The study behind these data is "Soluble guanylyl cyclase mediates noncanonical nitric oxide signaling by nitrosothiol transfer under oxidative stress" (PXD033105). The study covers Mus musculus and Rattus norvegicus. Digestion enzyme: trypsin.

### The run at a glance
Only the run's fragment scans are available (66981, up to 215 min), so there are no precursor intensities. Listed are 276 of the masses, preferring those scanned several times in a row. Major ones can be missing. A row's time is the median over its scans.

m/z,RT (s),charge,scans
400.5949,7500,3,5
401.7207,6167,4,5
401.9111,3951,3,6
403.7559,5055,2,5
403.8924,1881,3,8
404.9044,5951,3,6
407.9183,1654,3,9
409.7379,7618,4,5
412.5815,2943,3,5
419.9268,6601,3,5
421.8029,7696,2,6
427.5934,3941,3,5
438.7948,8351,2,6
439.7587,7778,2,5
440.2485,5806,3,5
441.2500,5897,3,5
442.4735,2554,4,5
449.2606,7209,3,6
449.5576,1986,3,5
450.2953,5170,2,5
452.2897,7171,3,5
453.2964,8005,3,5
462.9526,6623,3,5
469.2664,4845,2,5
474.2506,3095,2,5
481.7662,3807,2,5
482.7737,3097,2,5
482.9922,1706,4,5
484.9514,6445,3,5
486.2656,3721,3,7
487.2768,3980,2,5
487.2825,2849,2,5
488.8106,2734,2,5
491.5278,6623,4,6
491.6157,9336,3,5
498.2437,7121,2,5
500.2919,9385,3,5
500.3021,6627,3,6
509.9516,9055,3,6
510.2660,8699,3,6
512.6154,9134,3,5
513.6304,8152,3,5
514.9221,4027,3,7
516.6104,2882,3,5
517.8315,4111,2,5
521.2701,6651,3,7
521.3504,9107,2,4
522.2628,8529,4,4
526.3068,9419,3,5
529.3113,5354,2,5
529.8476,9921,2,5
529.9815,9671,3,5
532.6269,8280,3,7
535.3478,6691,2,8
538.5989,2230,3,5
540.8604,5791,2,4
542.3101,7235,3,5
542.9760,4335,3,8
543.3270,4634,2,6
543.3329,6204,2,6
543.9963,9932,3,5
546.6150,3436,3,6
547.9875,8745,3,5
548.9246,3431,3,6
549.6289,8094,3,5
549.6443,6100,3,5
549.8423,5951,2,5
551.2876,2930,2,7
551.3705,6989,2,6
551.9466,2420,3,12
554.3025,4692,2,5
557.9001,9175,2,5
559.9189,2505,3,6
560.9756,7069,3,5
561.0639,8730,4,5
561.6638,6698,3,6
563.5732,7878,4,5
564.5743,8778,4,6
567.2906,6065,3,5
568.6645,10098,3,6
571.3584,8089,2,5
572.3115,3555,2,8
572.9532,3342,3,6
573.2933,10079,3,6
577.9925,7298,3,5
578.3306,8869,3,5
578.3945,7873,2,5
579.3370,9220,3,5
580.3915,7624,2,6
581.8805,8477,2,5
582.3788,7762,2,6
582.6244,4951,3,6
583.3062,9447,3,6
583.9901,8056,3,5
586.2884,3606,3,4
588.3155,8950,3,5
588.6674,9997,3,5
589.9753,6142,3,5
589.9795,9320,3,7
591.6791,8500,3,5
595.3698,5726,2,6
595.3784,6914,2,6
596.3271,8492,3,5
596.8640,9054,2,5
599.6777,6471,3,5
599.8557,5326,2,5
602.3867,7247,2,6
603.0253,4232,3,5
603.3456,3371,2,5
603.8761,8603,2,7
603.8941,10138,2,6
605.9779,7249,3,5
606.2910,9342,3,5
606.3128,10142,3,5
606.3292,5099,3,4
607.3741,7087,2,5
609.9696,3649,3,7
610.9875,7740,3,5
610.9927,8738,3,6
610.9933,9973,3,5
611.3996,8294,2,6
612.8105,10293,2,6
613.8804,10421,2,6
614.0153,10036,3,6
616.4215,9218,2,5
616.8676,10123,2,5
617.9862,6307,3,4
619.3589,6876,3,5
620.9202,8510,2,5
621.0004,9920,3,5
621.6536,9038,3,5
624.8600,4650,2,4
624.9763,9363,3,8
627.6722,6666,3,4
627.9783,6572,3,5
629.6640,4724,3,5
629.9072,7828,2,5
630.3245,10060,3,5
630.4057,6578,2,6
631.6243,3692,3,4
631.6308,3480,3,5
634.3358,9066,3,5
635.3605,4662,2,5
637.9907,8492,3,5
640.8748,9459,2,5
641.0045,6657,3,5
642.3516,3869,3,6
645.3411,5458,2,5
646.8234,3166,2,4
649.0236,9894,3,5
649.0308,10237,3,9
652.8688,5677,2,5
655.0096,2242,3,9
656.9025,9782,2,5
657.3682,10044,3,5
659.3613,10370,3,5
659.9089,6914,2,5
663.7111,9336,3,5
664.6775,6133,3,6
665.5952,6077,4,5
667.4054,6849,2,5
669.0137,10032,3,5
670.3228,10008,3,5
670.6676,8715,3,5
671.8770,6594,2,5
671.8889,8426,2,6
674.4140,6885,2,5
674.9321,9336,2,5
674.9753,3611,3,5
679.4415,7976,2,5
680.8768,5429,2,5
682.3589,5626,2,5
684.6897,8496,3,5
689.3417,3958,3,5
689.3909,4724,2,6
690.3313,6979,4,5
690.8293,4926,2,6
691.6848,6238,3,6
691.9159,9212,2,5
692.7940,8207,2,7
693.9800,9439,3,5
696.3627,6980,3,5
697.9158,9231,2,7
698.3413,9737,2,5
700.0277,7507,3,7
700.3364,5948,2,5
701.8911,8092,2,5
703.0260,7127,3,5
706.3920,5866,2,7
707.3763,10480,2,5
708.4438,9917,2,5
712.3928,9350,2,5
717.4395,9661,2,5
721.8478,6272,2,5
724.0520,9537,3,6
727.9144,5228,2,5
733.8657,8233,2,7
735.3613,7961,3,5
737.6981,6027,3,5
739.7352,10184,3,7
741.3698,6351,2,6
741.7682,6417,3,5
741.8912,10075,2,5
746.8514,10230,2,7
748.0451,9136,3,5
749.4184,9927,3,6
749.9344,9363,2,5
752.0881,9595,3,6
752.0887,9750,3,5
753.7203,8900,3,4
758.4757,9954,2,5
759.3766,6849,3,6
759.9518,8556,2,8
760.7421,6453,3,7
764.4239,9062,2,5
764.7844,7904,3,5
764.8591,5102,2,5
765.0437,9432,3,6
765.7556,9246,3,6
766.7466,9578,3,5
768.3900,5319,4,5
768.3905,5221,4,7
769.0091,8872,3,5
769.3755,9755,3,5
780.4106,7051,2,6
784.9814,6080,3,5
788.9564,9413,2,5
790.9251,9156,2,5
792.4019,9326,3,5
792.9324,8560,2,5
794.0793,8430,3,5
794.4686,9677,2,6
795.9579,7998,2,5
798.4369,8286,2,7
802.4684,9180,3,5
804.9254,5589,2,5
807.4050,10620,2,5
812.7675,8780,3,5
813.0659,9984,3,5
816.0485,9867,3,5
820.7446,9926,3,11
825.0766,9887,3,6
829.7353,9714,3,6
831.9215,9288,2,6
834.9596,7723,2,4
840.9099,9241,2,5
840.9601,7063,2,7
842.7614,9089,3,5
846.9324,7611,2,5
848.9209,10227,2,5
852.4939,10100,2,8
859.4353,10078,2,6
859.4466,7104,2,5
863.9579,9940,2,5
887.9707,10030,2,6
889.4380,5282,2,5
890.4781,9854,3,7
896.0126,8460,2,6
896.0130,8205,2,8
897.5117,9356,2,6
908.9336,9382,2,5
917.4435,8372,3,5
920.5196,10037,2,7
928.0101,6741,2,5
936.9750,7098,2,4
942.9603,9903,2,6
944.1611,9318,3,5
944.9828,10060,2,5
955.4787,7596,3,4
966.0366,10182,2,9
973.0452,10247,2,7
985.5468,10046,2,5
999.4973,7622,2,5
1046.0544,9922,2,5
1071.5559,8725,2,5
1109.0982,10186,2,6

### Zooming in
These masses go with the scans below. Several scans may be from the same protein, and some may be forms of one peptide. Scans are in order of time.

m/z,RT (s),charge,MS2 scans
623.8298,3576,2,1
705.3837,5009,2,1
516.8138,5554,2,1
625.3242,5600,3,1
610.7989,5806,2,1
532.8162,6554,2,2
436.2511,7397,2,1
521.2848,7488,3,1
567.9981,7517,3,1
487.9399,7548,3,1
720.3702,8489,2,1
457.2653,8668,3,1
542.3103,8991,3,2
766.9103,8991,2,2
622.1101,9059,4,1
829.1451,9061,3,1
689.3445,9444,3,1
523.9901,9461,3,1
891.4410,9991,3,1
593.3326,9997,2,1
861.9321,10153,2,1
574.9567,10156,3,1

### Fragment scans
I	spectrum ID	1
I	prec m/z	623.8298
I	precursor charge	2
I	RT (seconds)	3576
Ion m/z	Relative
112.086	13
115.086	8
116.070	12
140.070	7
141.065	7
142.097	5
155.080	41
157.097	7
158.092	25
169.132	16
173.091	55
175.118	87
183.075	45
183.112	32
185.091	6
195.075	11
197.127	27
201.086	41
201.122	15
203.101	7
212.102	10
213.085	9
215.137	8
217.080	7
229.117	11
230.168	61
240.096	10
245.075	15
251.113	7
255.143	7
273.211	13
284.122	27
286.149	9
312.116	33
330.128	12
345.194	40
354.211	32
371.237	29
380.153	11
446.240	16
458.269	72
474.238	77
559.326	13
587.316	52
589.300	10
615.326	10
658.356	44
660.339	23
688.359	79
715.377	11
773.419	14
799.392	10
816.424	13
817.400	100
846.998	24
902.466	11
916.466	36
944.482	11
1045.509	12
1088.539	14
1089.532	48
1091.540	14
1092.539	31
Best candidate: [TMT6plex]-DELAGTQQR (0.99)
Peak annotations:
* 175.118 = y1
* 474.238 = b2
* 230.168 = intact tag
* 587.316 = b3
* 658.356 = b4
* 345.194 = b1
* 158.092 = y1-NH3
* 660.339 = y6
* 446.240 = a2
* 773.419 = y7
* 816.424 = b6
* 112.086 = imm(R-NH3)
* 559.326 = a3
* 715.377 = b5
* 944.482 = b7
* 902.466 = y8
* 589.300 = y5
* 286.149 = y2-NH3

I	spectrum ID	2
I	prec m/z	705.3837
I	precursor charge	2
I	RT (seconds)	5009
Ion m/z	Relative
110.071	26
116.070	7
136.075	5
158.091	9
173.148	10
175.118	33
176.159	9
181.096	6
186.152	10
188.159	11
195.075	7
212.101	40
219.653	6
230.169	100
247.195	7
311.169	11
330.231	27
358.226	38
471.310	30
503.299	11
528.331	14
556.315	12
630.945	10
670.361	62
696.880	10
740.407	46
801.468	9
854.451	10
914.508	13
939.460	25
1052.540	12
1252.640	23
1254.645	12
Best candidate: [TMT6plex]-QLGPDNPNVAR (0.99)
Peak annotations:
* 230.169 = intact tag
* 670.361 = y6
* 740.407 = b5
* 212.101 = int(NP)
* 358.226 = b1
* 175.118 = y1
* 471.310 = b2
* 330.231 = a1
* 939.460 = y9
* 528.331 = b3
* 1052.540 = y10
* 556.315 = y5
* 311.169 = int(PNV)
* 854.451 = b6
* 158.091 = y1-NH3

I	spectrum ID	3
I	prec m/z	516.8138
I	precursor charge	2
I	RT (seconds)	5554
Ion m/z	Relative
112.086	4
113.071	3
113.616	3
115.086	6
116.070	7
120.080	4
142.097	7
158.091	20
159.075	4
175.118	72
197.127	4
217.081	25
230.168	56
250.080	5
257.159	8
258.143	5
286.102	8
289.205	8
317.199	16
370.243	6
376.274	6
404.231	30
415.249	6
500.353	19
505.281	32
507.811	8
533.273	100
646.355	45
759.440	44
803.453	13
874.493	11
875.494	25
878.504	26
Best candidate: [TMT6plex]-SSELLVR (0.99)
Peak annotations:
* 533.273 = b3
* 175.118 = y1
* 230.168 = intact tag
* 646.355 = b4
* 759.440 = b5
* 505.281 = a3
* 404.231 = b2
* 217.081 = int(SE)
* 158.091 = y1-NH3
* 500.353 = y4
* 317.199 = b1
* 257.159 = y2-NH3
* 507.811 = precursor-H2O++
* 289.205 = a1
* 370.243 = y3-NH3
* 112.086 = imm(R-NH3)

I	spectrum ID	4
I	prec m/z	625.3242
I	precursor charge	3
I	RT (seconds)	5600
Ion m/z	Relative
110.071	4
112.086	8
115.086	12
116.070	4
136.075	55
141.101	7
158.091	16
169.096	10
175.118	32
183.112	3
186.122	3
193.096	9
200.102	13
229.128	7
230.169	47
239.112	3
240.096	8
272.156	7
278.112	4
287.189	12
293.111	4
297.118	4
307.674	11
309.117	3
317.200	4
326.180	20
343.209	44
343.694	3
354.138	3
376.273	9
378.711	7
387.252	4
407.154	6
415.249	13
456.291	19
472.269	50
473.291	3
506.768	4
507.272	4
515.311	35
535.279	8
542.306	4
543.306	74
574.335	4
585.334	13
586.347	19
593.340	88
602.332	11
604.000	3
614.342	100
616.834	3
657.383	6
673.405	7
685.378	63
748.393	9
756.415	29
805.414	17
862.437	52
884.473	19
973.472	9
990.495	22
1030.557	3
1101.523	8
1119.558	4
Best candidate: [TMT6plex]-GQGAAAAQQGGYEIPAR (0.99)
Peak annotations:
* 614.342 = b5
* 543.306 = b4
* 685.378 = b6
* 136.075 = imm(Y)
* 862.437 = y8
* 472.269 = b3
* 230.169 = intact tag
* 343.209 = y3
* 515.311 = a4
* 175.118 = y1
* 756.415 = b7
* 990.495 = y9
* 326.180 = y3-NH3
* 456.291 = y4
* 586.347 = a5
* 884.473 = b8
* 805.414 = y7
* 158.091 = y1-NH3
* 585.334 = y5
* 415.249 = b2
* 200.102 = int(AQ)
* 287.189 = b1
* 169.096 = int(PA)
* 973.472 = y9-NH3
* 748.393 = y6
* 112.086 = imm(R-NH3)
* 1101.523 = y10-NH3
* 141.101 = int(PA-CO)
* 229.128 = y2-NH3
* 657.383 = a6
* 407.154 = int(GGYE)
* 293.111 = int(YE)
* 278.112 = int(GGY)
* 387.252 = a2

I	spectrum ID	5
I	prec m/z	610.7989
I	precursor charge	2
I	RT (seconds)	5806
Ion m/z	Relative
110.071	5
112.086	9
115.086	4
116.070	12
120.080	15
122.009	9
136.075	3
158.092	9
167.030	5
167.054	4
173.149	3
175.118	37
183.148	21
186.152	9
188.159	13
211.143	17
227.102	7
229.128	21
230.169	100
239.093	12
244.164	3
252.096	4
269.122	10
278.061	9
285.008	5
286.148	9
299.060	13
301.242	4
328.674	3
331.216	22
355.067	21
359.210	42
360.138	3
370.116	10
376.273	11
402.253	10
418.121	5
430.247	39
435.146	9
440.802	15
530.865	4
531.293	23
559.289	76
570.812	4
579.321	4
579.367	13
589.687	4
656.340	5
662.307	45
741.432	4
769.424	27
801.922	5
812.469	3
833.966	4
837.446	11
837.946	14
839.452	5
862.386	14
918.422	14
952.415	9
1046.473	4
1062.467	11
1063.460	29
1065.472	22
Best candidate: [TMT6plex]-EAEPLC[Methylthio]QR (0.99)
Peak annotations:
* 230.169 = intact tag
* 559.289 = b3
* 662.307 = y5
* 359.210 = b1
* 430.247 = b2
* 175.118 = y1
* 769.424 = b5
* 531.293 = a3
* 331.216 = a1
* 183.148 = int(PL-CO)
* 211.143 = int(PL)
* 862.386 = y7
* 918.422 = b6
* 402.253 = a2
* 286.148 = y2-NH3
* 112.086 = imm(R-NH3)
* 435.146 = y3-NH3
* 278.061 = int(C[Methylthio]Q)
* 158.092 = y1-NH3
* 227.102 = int(EP)
* 656.340 = b4
* 1046.473 = b7
* 741.432 = a5
* 360.138 = int(PLC[Methylthio])

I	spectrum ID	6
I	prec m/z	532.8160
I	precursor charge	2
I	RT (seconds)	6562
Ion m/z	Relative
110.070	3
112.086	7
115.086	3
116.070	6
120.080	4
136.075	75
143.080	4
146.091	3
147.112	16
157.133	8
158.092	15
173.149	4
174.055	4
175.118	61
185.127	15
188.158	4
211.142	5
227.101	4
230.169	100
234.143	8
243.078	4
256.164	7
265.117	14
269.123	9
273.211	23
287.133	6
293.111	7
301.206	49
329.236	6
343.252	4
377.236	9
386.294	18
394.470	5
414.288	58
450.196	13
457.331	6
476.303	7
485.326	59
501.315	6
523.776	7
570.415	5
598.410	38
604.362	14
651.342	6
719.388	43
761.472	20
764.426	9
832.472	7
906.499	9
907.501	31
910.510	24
Best candidate: [TMT6plex]-ALAIYER (0.98)
Peak annotations:
* 230.169 = intact tag
* 136.075 = imm(Y)
* 175.118 = y1
* 485.326 = b3
* 414.288 = b2
* 301.206 = b1
* 598.410 = b4
* 273.211 = a1
* 761.472 = b5
* 386.294 = a2
* 185.127 = int(LA)
* 158.092 = y1-NH3
* 265.117 = int(YE-CO)
* 450.196 = y3-NH3
* 764.426 = y6
* 157.133 = int(LA-CO)
* 293.111 = int(YE)
* 112.086 = imm(R-NH3)
* 457.331 = a3
* 287.133 = y2-NH3
* 651.342 = y5
* 570.415 = a4

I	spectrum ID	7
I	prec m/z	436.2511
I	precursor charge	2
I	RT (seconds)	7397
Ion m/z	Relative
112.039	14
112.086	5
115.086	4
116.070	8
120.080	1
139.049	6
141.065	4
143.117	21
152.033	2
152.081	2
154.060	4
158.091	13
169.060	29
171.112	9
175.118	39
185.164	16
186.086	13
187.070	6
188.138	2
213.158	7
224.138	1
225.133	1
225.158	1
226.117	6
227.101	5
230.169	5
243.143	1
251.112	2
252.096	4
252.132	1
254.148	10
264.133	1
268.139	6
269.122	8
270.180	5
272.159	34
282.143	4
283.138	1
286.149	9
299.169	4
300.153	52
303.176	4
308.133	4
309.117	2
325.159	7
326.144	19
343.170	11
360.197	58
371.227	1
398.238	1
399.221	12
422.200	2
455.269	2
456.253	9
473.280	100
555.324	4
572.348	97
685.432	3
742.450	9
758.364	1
Best candidate: [Acetyl]-SGLVLGQR (0.99)
Peak annotations:
* 473.280 = y4
* 572.348 = y5
* 360.197 = y3
* 300.153 = b3
* 175.118 = y1
* 272.159 = a3
* 169.060 = b2-H2O
* 143.117 = int(GL-CO)
* 185.164 = int(LV-CO)
* 186.086 = int(GQ)
* 158.091 = y1-NH3
* 399.221 = b4
* 343.170 = y3-NH3
* 456.253 = y4-NH3
* 742.450 = y7
* 286.149 = y2-NH3
* 171.112 = int(GL)
* 213.158 = int(LV)
* 187.070 = b2
* 270.180 = int(GLV)
* 112.086 = imm(R-NH3)
* 282.143 = b3-H2O
* 299.169 = int(LGQ)
* 303.176 = y2
* 555.324 = y5-NH3
* 685.432 = y6
* 455.269 = y4-H2O
* 371.227 = a4
* 398.238 = int(VLGQ)

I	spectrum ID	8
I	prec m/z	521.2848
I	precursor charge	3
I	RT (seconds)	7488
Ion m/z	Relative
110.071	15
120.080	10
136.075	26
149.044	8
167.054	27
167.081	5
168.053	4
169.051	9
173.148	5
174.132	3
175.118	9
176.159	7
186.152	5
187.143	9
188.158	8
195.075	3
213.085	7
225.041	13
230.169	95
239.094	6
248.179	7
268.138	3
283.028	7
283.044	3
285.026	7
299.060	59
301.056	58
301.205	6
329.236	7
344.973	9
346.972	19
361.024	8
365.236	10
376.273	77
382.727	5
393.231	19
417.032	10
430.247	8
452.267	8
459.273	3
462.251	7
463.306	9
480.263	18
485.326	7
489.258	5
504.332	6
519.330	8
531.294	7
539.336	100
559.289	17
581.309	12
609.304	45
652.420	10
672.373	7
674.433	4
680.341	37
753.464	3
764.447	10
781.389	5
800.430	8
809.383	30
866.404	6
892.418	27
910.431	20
Best candidate: [TMT6plex]-YSEAETLYK[TMT6plex] (0.99)
Peak annotations:
* 539.336 = y2
* 230.169 = intact tag
* 376.273 = y1
* 609.304 = b3
* 680.341 = b4
* 809.383 = b5
* 892.418 = b6-H2O
* 136.075 = imm(Y)
* 910.431 = b6
* 393.231 = b1
* 480.263 = b2
* 581.309 = a3
* 365.236 = a1
* 652.420 = y3
* 452.267 = a2
* 462.251 = b2-H2O
* 781.389 = a5
* 753.464 = y4
Likely interfering peptide: [TMT6plex]-AEELQPGFSK[TMT6plex]/3 at m/z 521.96, with b2 430.247, y2 463.306, b3 559.289, b4 672.373, y5 764.447, b5 800.430

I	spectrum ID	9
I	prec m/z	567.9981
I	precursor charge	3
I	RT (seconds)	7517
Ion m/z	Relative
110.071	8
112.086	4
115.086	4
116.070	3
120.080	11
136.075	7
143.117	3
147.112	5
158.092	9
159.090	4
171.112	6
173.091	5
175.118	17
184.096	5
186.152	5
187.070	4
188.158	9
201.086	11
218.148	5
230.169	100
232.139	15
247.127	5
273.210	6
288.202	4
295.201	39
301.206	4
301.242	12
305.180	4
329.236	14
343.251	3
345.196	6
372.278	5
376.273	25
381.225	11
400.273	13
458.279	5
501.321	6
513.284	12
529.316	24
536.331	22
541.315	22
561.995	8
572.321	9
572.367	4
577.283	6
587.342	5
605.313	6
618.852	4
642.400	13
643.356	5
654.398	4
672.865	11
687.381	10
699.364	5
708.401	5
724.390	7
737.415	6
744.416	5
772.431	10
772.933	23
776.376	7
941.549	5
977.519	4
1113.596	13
Best candidate: [TMT6plex]-VAELLGEGDGRK[TMT6plex] (0.99)
Peak annotations:
* 230.169 = intact tag
* 295.201 = y3++
* 376.273 = y1
* 529.316 = b3
* 329.236 = b1
* 642.400 = b4
* 1113.596 = b9
* 400.273 = b2
* 301.242 = a1
* 381.225 = y5++
* 687.381 = y11++
* 561.995 = precursor-H2O+++
* 501.321 = a3
* 372.278 = a2
* 744.416 = y5-NH3
* 941.549 = b7
* 587.342 = y9++
* 643.356 = y10-NH3++
* 112.086 = imm(R-NH3)
* 572.367 = y3-NH3

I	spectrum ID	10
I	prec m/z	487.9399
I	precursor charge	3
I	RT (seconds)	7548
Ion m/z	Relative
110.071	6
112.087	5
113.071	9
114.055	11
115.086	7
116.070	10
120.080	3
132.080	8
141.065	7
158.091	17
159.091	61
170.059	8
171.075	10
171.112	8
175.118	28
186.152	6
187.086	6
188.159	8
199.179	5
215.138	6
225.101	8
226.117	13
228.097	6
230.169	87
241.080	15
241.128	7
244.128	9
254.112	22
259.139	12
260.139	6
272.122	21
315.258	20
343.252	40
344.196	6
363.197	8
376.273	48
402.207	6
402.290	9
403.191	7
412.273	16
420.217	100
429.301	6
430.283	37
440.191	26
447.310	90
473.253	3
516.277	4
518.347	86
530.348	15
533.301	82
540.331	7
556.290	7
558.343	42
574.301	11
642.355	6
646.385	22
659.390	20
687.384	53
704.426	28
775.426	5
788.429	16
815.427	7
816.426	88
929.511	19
Best candidate: [TMT6plex]-LSQEEILGSTR (0.99)
Peak annotations:
* 420.217 = y4
* 816.426 = b5
* 230.169 = intact tag
* 533.301 = y5
* 687.384 = b4
* 558.343 = b3
* 343.252 = b1
* 430.283 = b2
* 175.118 = y1
* 646.385 = y6
* 315.258 = a1
* 659.390 = a4
* 929.511 = b6
* 158.091 = y1-NH3
* 788.429 = a5
* 412.273 = b2-H2O
* 530.348 = a3
* 259.139 = y2-NH3
* 402.290 = a2
* 171.112 = int(LG)
* 363.197 = y3
* 403.191 = y4-NH3
* 540.331 = b3-H2O
* 402.207 = y4-H2O
* 775.426 = y7
* 112.087 = imm(R-NH3)
* 516.277 = y5-NH3

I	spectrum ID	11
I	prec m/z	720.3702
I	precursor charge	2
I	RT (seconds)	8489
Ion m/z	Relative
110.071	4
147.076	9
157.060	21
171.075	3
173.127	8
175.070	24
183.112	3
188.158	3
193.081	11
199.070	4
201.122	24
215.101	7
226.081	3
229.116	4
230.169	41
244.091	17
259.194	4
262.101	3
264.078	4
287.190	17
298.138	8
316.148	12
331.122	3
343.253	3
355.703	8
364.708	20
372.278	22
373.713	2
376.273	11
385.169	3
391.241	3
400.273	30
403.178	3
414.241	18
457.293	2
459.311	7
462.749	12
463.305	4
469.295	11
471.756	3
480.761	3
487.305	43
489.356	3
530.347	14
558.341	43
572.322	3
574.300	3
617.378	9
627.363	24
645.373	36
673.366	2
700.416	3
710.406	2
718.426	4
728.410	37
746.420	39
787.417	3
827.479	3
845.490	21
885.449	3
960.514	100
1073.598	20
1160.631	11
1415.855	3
Best candidate: [TMT6plex]-GLSASTVDLSSSS (0.99)
Peak annotations:
* 960.514 = b8
* 558.341 = b4
* 487.305 = b3
* 230.169 = intact tag
* 746.420 = b6
* 728.410 = b6-H2O
* 645.373 = b5
* 400.273 = b2
* 627.363 = b5-H2O
* 175.070 = y2-H2O
* 201.122 = int(LS)
* 372.278 = a2
* 845.490 = b7
* 1073.598 = b9
* 287.190 = b1
* 530.347 = a4
* 316.148 = int(TVD)
* 193.081 = y2
* 1160.631 = b10
* 469.295 = b3-H2O
* 617.378 = a5
* 298.138 = int(TVD-H2O)
* 173.127 = int(LS-CO)
* 459.311 = a3
* 215.101 = int(VD)
* 259.194 = a1
* 718.426 = a6
* 229.116 = int(DL)
* 183.112 = int(LS-H2O)
* 827.479 = b7-H2O
* 262.101 = y3-H2O
* 403.178 = int(STVD)

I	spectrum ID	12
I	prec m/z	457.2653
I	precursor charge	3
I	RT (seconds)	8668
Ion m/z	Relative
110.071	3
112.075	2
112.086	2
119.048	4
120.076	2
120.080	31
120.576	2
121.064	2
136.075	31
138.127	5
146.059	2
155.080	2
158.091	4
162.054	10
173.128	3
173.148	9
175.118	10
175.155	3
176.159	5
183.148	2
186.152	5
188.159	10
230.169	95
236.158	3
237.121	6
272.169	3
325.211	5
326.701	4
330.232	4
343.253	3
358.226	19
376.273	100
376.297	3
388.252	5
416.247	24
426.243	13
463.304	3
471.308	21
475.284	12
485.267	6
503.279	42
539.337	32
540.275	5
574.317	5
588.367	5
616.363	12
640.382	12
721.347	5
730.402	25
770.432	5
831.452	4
Best candidate: [TMT6plex]-WSLNTYK[TMT6plex] (0.99)
Peak annotations:
* 376.273 = y1
* 230.169 = intact tag
* 503.279 = b2
* 539.337 = y2
* 136.075 = imm(Y)
* 730.402 = b4
* 416.247 = b1
* 616.363 = b3
* 640.382 = y3
* 475.284 = a2
* 485.267 = b2-H2O
* 388.252 = a1
* 588.367 = a3
* 831.452 = b5

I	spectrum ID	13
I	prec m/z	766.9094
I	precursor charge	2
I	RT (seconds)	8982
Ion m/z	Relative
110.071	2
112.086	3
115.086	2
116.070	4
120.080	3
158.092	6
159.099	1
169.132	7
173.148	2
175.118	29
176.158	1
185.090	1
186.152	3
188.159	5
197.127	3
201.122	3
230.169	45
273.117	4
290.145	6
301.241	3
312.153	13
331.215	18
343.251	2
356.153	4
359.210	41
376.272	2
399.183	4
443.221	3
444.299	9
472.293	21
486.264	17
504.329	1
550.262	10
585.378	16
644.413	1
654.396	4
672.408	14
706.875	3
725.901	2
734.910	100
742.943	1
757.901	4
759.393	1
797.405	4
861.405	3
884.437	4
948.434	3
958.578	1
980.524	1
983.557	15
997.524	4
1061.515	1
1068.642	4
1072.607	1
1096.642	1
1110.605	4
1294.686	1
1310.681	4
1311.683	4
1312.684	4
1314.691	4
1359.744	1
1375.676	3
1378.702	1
Best candidate: [TMT6plex]-EILSPVDIM[Oxidation]DR (0.99)
Peak annotations:
* 734.910 = precursor-CH4SO++
* 230.169 = intact tag
* 359.210 = b1
* 175.118 = y1
* 472.293 = b2
* 331.215 = a1
* 486.264 = y4-CH4SO
* 585.378 = b3
* 983.557 = b7
* 672.408 = b4
* 312.153 = int(PVD)
* 550.262 = y4
* 444.299 = a2
* 169.132 = int(PV-CO)
* 158.092 = y1-NH3
* 290.145 = y2
* 797.405 = y7-CH4SO
* 1110.605 = y10-CH4SO
* 273.117 = y2-NH3
* 884.437 = y8-CH4SO
* 654.396 = b4-H2O
* 997.524 = y9-CH4SO
* 1068.642 = a8
* 757.901 = precursor-H2O++
* 399.183 = int(SPVD)
* 197.127 = int(PV)
* 201.122 = int(LS)
* 948.434 = y8
* 861.405 = y7
* 112.086 = imm(R-NH3)
* 185.090 = int(SP)
* 1096.642 = b8
* 1061.515 = y9
* 644.413 = a4

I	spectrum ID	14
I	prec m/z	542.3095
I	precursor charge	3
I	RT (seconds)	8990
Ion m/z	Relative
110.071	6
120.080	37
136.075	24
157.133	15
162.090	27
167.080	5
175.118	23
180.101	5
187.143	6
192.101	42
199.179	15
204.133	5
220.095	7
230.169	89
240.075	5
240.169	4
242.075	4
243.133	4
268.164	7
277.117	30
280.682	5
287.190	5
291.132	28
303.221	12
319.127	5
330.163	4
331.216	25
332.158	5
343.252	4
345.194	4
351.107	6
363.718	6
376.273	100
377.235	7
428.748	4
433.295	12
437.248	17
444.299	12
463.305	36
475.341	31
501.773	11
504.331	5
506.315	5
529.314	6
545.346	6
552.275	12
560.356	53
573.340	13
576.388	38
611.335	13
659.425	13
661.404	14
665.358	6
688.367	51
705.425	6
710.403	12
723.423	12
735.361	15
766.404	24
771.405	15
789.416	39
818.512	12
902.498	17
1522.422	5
Best candidate: [TMT6plex]-TIEDTLM[Oxidation]TVK[TMT6plex] (0.99)
Peak annotations:
* 376.273 = y1
* 230.169 = intact tag
* 688.367 = b4
* 789.416 = b5
* 576.388 = y3
* 475.341 = y2
* 331.216 = b1
* 902.498 = b6
* 771.405 = b5-H2O
* 573.340 = b3
* 659.425 = y4-CH4SO
* 303.221 = a1
* 723.423 = y4
* 444.299 = b2
* 545.346 = a3
* 330.163 = int(DTL)

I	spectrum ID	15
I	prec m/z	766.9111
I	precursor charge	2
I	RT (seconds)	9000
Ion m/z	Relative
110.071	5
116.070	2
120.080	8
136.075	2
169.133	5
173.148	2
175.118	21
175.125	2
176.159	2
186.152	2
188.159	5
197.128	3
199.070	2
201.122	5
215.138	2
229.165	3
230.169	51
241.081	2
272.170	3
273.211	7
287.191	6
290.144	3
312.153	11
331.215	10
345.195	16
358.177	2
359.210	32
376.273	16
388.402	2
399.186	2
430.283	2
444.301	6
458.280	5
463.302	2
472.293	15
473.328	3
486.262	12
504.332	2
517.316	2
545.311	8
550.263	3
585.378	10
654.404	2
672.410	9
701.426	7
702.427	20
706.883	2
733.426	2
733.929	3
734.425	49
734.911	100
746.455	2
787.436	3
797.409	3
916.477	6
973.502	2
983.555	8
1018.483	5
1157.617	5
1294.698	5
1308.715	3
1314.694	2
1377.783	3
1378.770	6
Same precursor as scan 13 and at about the same time. Recurring here: scan 13's b1, b2, b3, b4, b7, y1, y2 and y4.
Best candidate: [TMT6plex]-EILSPVDIM[Oxidation]DR (0.99)
Peak annotations:
* 734.911 = precursor-CH4SO++
* 230.169 = intact tag
* 359.210 = b1
* 175.118 = y1
* 472.293 = b2
* 486.262 = y4-CH4SO
* 312.153 = int(PVD)
* 331.215 = a1
* 585.378 = b3
* 672.410 = b4
* 983.555 = b7
* 444.301 = a2
* 1294.698 = b10-CH4SO
* 550.263 = y4
* 290.144 = y2
* 797.409 = y7-CH4SO
* 654.404 = b4-H2O
* 399.186 = int(SPVD)
Likely interfering peptide: [TMT6plex]-DLSLEEIQK[TMT6plex]/2 at m/z 766.95, with y1 376.273, b2 458.280, y2 504.332, b3 545.311, y4 746.455, b5 787.436, b6 916.477, b8 1157.617

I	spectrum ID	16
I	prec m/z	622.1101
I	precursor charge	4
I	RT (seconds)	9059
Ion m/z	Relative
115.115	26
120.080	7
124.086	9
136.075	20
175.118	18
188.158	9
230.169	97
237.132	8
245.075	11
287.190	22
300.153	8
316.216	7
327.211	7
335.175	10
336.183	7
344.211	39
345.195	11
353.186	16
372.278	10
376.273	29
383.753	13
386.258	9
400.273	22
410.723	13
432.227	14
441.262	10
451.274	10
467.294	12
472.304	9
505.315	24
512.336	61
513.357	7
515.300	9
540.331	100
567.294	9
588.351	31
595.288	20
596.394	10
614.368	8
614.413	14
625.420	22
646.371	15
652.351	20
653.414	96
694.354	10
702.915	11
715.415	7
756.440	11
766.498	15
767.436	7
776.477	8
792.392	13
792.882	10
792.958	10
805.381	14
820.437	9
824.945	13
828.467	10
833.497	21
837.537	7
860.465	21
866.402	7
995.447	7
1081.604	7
Best candidate: [TMT6plex]-GGPVILADEIK[TMT6plex]NPAM[Oxidation]EK[TMT6plex] (0.99)
Peak annotations:
* 540.331 = b4
* 230.169 = intact tag
* 653.414 = b5
* 512.336 = a4
* 344.211 = b2
* 588.351 = y3-CH4SO
* 376.273 = y1
* 505.315 = y2
* 287.190 = b1
* 625.420 = a5
* 860.465 = y11++
* 833.497 = b12++
* 652.351 = y3
* 766.498 = b6
* 646.371 = y7++
* 410.723 = y5++
* 824.945 = y10++
* 756.440 = y5-CH4SO
* 245.075 = int(DE)
* 702.915 = y8++
* 828.467 = y11-CH4SO++
* 441.262 = b3
* 472.304 = int(K[TMT6plex]N)
* 820.437 = y5
* 614.368 = y7-CH4SO++
* 776.477 = b11++
* 300.153 = int(LAD)
* 1081.604 = b9
* 316.216 = a2
* 767.436 = y9++
* 715.415 = int(DEIK[TMT6plex])
* 837.537 = b7

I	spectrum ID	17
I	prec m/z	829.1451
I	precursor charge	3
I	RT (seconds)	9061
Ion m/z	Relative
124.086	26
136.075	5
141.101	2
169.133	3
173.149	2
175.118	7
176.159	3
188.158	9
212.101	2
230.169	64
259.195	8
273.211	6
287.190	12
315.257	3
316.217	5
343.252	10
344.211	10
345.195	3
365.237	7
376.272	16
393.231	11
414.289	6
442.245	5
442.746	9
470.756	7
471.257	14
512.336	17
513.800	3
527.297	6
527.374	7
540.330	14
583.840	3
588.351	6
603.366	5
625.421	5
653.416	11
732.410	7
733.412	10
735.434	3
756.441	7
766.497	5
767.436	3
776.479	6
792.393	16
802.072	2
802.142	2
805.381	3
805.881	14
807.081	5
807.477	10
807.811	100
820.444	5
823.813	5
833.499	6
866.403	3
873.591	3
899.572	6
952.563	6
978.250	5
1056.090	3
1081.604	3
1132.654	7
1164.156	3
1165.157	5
Same neutral mass as scan 16, at another charge and at about the same time. Shared peaks include scan 16's b5, b6, b9, b11++, b12++, y1, y5 and y9++.
Best candidate: [TMT6plex]-GGPVILADEIK[TMT6plex]NPAM[Oxidation]EK[TMT6plex] (0.99)
Peak annotations:
* 807.811 = precursor-CH4SO+++
* 230.169 = intact tag
* 512.336 = a4
* 376.272 = y1
* 540.330 = b4
* 287.190 = b1
* 653.416 = b5
* 344.211 = b2
* 259.195 = a1
* 756.441 = y5-CH4SO
* 952.563 = b8
* 833.499 = b12++
* 776.479 = b11++
* 588.351 = y3-CH4SO
* 766.497 = b6
* 316.217 = a2
* 625.421 = a5
* 820.444 = y5
* 767.436 = y9++
* 735.434 = y9-CH4SO++
* 1081.604 = b9

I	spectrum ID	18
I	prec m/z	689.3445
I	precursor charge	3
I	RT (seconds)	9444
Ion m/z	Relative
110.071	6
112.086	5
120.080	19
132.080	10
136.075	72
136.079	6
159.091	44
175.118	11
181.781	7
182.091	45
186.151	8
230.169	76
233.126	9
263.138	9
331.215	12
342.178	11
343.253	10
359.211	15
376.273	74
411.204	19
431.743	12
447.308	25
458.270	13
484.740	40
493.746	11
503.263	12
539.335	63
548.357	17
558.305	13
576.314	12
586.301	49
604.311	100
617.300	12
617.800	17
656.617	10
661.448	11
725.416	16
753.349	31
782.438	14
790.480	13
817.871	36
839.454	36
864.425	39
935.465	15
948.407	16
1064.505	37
Best candidate: [TMT6plex]-ESGTPYAEYGGWYK[TMT6plex] (0.99)
Peak annotations:
* 604.311 = b4
* 230.169 = intact tag
* 376.273 = y1
* 136.075 = imm(Y)
* 539.335 = y2
* 586.301 = b4-H2O
* 159.091 = imm(W)
* 864.425 = b6
* 1064.505 = b8
* 839.454 = y5
* 725.416 = y3
* 935.465 = b7
* 359.211 = b1
* 782.438 = y4
* 576.314 = a4
* 331.215 = a1
* 503.263 = b3

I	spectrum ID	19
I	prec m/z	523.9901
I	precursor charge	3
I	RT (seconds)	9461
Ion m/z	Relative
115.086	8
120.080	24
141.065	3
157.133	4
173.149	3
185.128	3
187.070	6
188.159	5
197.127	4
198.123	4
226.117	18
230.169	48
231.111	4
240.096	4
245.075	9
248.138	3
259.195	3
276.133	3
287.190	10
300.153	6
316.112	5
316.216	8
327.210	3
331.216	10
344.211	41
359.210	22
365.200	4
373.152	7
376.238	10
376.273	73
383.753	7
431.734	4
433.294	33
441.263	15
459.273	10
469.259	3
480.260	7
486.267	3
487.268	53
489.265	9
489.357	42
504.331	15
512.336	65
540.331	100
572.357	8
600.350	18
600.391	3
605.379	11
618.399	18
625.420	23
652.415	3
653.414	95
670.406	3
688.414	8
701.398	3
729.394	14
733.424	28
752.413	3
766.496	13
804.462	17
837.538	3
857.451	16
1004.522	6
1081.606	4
Against scan 16, this peptide measures about 915.46 Da lighter. Shared peaks include scan 16's b2, b3, b4, b5, b6, b7, b9 and y1.
Best candidate: [TMT6plex]-GGPVILADEIK[TMT6plex] (0.99)
Peak annotations:
* 540.331 = b4
* 653.414 = b5
* 376.273 = y1
* 512.336 = a4
* 230.169 = intact tag
* 489.357 = y2
* 344.211 = b2
* 733.424 = y4
* 625.420 = a5
* 618.399 = y3
* 804.462 = y5
* 441.263 = b3
* 766.496 = b6
* 287.190 = b1
* 459.273 = y6++
* 245.075 = int(DE)
* 316.216 = a2
* 300.153 = int(LAD)
* 187.070 = int(AD)
* 316.112 = int(ADE)
* 157.133 = int(LA-CO)
* 197.127 = int(PV)
* 1081.606 = b9
* 185.128 = int(LA)
* 837.538 = b7
* 259.195 = a1
* 600.391 = y3-H2O
Likely interfering peptide: [TMT6plex]-EQIEQFIPQM[Oxidation]TAGK[TMT6plex]/4 at m/z 524.29, with y2 433.294, b2 487.268, y3 504.331, b3 600.350, y4 605.379, b4 729.394, y5 752.413, b5 857.451, b6 1004.522

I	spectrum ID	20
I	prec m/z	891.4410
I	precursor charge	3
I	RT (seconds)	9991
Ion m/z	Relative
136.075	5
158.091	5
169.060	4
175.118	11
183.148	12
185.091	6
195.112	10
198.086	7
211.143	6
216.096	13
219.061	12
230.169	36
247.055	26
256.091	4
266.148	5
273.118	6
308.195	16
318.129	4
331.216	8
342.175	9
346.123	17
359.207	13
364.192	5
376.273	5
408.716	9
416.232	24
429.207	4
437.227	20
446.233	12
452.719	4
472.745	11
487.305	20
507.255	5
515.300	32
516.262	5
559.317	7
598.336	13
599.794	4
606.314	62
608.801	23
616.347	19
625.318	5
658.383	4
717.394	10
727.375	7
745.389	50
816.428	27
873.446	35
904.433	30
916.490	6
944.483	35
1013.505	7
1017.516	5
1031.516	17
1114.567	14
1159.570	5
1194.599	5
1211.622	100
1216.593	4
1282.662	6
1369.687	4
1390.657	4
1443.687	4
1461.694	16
Best candidate: [TMT6plex]-EGVTEAGASQGSSAPPLPC[Methylthio]VLSPSR (0.99)
Peak annotations:
* 1211.622 = y11
* 606.314 = y11++
* 745.389 = b5
* 230.169 = intact tag
* 944.483 = b8
* 873.446 = b7
* 515.300 = b3
* 904.433 = y8
* 816.428 = b6
* 247.055 = int(PC[Methylthio])
* 416.232 = b2
* 487.305 = a3
* 616.347 = b4
* 1031.516 = b9
* 346.123 = int(PC[Methylthio]V)
* 308.195 = int(PPL)
* 1461.694 = b14
* 1114.567 = y10
* 359.207 = b1
* 598.336 = b4-H2O
* 216.096 = int(SQ)
* 183.148 = int(PL-CO)
* 219.061 = int(PC[Methylthio]-CO)
* 446.233 = y4
* 175.118 = y1
* 717.394 = a5
* 195.112 = int(PP)
* 342.175 = y3-NH3
* 331.216 = a1
* 1013.505 = b9-H2O
* 198.086 = int(SQ-H2O)
* 559.317 = y5
* 727.375 = b5-H2O
* 1282.662 = y12
* 273.118 = int(SQG)
* 916.490 = a8
* 211.143 = int(PL)
* 185.091 = int(SP)
* 266.148 = int(APP)
* 158.091 = y1-NH3
* 1017.516 = y9
* 1159.570 = b10
* 1194.599 = y11-NH3
* 658.383 = y6
* 1369.687 = y13
* 1443.687 = b14-H2O
* 1390.657 = b13
* 452.719 = y8++
* 1216.593 = b11
* 429.207 = y4-NH3

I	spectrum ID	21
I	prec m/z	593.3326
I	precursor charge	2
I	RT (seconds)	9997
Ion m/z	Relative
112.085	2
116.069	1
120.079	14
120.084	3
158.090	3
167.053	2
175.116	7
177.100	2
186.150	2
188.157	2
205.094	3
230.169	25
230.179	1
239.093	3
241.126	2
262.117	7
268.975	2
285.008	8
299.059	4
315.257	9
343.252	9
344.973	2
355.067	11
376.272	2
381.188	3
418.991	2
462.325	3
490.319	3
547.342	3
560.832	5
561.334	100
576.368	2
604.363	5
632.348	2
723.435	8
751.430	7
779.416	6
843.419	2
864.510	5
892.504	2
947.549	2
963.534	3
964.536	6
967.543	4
Best candidate: [TMT6plex]-IFGGFLM[Oxidation]R (0.98)
Peak annotations:
* 561.334 = precursor-CH4SO++
* 230.169 = intact tag
* 120.079 = imm(F)
* 315.257 = a1
* 343.252 = b1
* 723.435 = a5
* 751.430 = b5
* 175.116 = y1
* 262.117 = int(FGG)
* 779.416 = y7-CH4SO
* 604.363 = b4
* 864.510 = b6
* 158.090 = y1-NH3
* 490.319 = b2
* 547.342 = b3
* 462.325 = a2
* 843.419 = y7
* 576.368 = a4
* 947.549 = b7-CH4SO
* 632.348 = y6-CH4SO
* 112.085 = imm(R-NH3)

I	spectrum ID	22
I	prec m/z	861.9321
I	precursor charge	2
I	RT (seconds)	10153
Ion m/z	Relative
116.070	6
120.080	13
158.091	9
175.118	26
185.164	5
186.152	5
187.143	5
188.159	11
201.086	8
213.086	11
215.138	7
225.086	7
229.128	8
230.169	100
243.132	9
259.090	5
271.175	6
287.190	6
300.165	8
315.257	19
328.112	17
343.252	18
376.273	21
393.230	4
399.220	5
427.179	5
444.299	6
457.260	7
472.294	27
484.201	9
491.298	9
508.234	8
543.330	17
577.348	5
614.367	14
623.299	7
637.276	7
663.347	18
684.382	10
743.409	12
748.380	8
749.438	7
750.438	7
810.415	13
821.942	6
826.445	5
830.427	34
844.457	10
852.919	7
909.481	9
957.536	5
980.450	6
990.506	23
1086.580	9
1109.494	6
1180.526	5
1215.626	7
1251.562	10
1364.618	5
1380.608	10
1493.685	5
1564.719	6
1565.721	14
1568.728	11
Best candidate: [TMT6plex]-LEAAETLEEC[Methylthio]ALR (0.99)
Peak annotations:
* 230.169 = intact tag
* 472.294 = b2
* 175.118 = y1
* 315.257 = a1
* 343.252 = b1
* 543.330 = b3
* 614.367 = b4
* 743.409 = b5
* 844.457 = b6
* 1251.562 = y11
* 1380.608 = y12
* 158.091 = y1-NH3
* 1086.580 = b8
* 508.234 = y4
* 1215.626 = b9
* 637.276 = y5
* 852.919 = precursor-H2O++
* 1109.494 = y9
* 980.450 = y8
* 444.299 = a2
* 271.175 = y2-NH3
* 957.536 = b7
* 1180.526 = y10
* 1364.618 = b10
* 826.445 = b6-H2O

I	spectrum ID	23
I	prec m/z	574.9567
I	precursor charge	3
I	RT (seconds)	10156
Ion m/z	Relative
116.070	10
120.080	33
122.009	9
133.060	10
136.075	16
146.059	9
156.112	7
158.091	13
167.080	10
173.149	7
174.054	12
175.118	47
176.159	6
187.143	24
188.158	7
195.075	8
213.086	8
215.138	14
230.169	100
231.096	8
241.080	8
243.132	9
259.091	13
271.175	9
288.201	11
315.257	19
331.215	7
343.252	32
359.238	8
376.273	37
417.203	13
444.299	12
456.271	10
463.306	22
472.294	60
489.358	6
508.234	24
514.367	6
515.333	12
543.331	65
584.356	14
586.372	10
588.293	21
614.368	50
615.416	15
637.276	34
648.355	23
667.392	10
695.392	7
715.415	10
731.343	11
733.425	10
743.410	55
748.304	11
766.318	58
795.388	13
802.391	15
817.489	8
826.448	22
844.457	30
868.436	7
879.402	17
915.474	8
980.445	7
Same neutral mass as scan 22, in a different charge state and at about the same time. The peaks in common include that scan's b3, b4, b5, b6, y1, y4, y5 and y8.
Best candidate: [TMT6plex]-LEAAETLEEC[Methylthio]ALR (0.99)
Peak annotations:
* 230.169 = intact tag
* 543.331 = b3
* 472.294 = b2
* 766.318 = y6
* 743.410 = b5
* 614.368 = b4
* 175.118 = y1
* 637.276 = y5
* 343.252 = b1
* 844.457 = b6
* 187.143 = int(TL-CO)
* 508.234 = y4
* 826.448 = b6-H2O
* 315.257 = a1
* 879.402 = y7
* 215.138 = int(TL)
* 158.091 = y1-NH3
* 259.091 = int(EE)
* 444.299 = a2
* 515.333 = a3
* 288.201 = y2
* 748.304 = y6-H2O
* 586.372 = a4
* 715.415 = a5
* 243.132 = int(LE)
* 271.175 = y2-NH3
* 359.238 = y3
* 241.080 = int(EE-H2O)
* 231.096 = int(ET)
* 213.086 = int(ET-H2O)
* 980.445 = y8

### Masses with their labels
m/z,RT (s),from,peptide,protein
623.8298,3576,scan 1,[TMT6plex]-DELAGTQQR,Klc4
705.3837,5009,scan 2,[TMT6plex]-QLGPDNPNVAR,Klc4
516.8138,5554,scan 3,[TMT6plex]-SSELLVR,Klc4
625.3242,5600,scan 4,[TMT6plex]-GQGAAAAQQGGYEIPAR,Klc4
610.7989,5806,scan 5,[TMT6plex]-EAEPLC[Methylthio]QR,Klc4 (or a close relative)
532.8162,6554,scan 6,[TMT6plex]-ALAIYER,Klc4
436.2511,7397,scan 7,[Acetyl]-SGLVLGQR,Klc4
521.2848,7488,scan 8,[TMT6plex]-YSEAETLYK[TMT6plex],Klc4
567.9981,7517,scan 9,[TMT6plex]-VAELLGEGDGRK[TMT6plex],Klc4
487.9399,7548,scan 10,[TMT6plex]-LSQEEILGSTR,Klc4
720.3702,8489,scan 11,[TMT6plex]-GLSASTVDLSSSS,Klc4
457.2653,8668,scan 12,[TMT6plex]-WSLNTYK[TMT6plex],Arfip1
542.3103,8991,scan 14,[TMT6plex]-TIEDTLM[Oxidation]TVK[TMT6plex],Arfip1
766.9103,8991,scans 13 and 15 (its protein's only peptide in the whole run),[TMT6plex]-EILSPVDIM[Oxidation]DR,Plpp3 (rests on one peptide)
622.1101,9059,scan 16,[TMT6plex]-GGPVILADEIK[TMT6plex]NPAM[Oxidation]EK[TMT6plex],Arfip1
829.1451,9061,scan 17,[TMT6plex]-GGPVILADEIK[TMT6plex]NPAM[Oxidation]EK[TMT6plex],Arfip1
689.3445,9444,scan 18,[TMT6plex]-ESGTPYAEYGGWYK[TMT6plex],Klc4
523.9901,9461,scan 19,[TMT6plex]-GGPVILADEIK[TMT6plex],Arfip1
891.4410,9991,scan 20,[TMT6plex]-EGVTEAGASQGSSAPPLPC[Methylthio]VLSPSR,Arfip1
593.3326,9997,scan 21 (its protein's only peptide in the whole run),[TMT6plex]-IFGGFLM[Oxidation]R,Acot9 (or a close relative) (rests on one peptide)
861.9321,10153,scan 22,[TMT6plex]-LEAAETLEEC[Methylthio]ALR,Klc4
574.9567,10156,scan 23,[TMT6plex]-LEAAETLEEC[Methylthio]ALR,Klc4

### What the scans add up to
- Scans 1, 2, 3, 4, 5, 6, 7, 8, 9, 10, 11, 18, 22 and 23: 13 peptides of Kinesin light chain 4 (Klc4, Q5PQM2, Rattus norvegicus). These scans cover residues 2-9, 17-27, 121-129, 194-210, 313-320, 363-380, 395-403, 441-454, 480-492, 506-517, 565-571 and 607-619 of its 619 residues. 1 of the peptides could also come from a close relative.
- Scans 12, 14, 16, 17, 19 and 20: 5 peptides of Arfaptin-1 (Arfip1, Q9JHU5, Rattus norvegicus). These scans cover residues 58-82, 101-117, 124-130 and 242-251 of its 366 residues.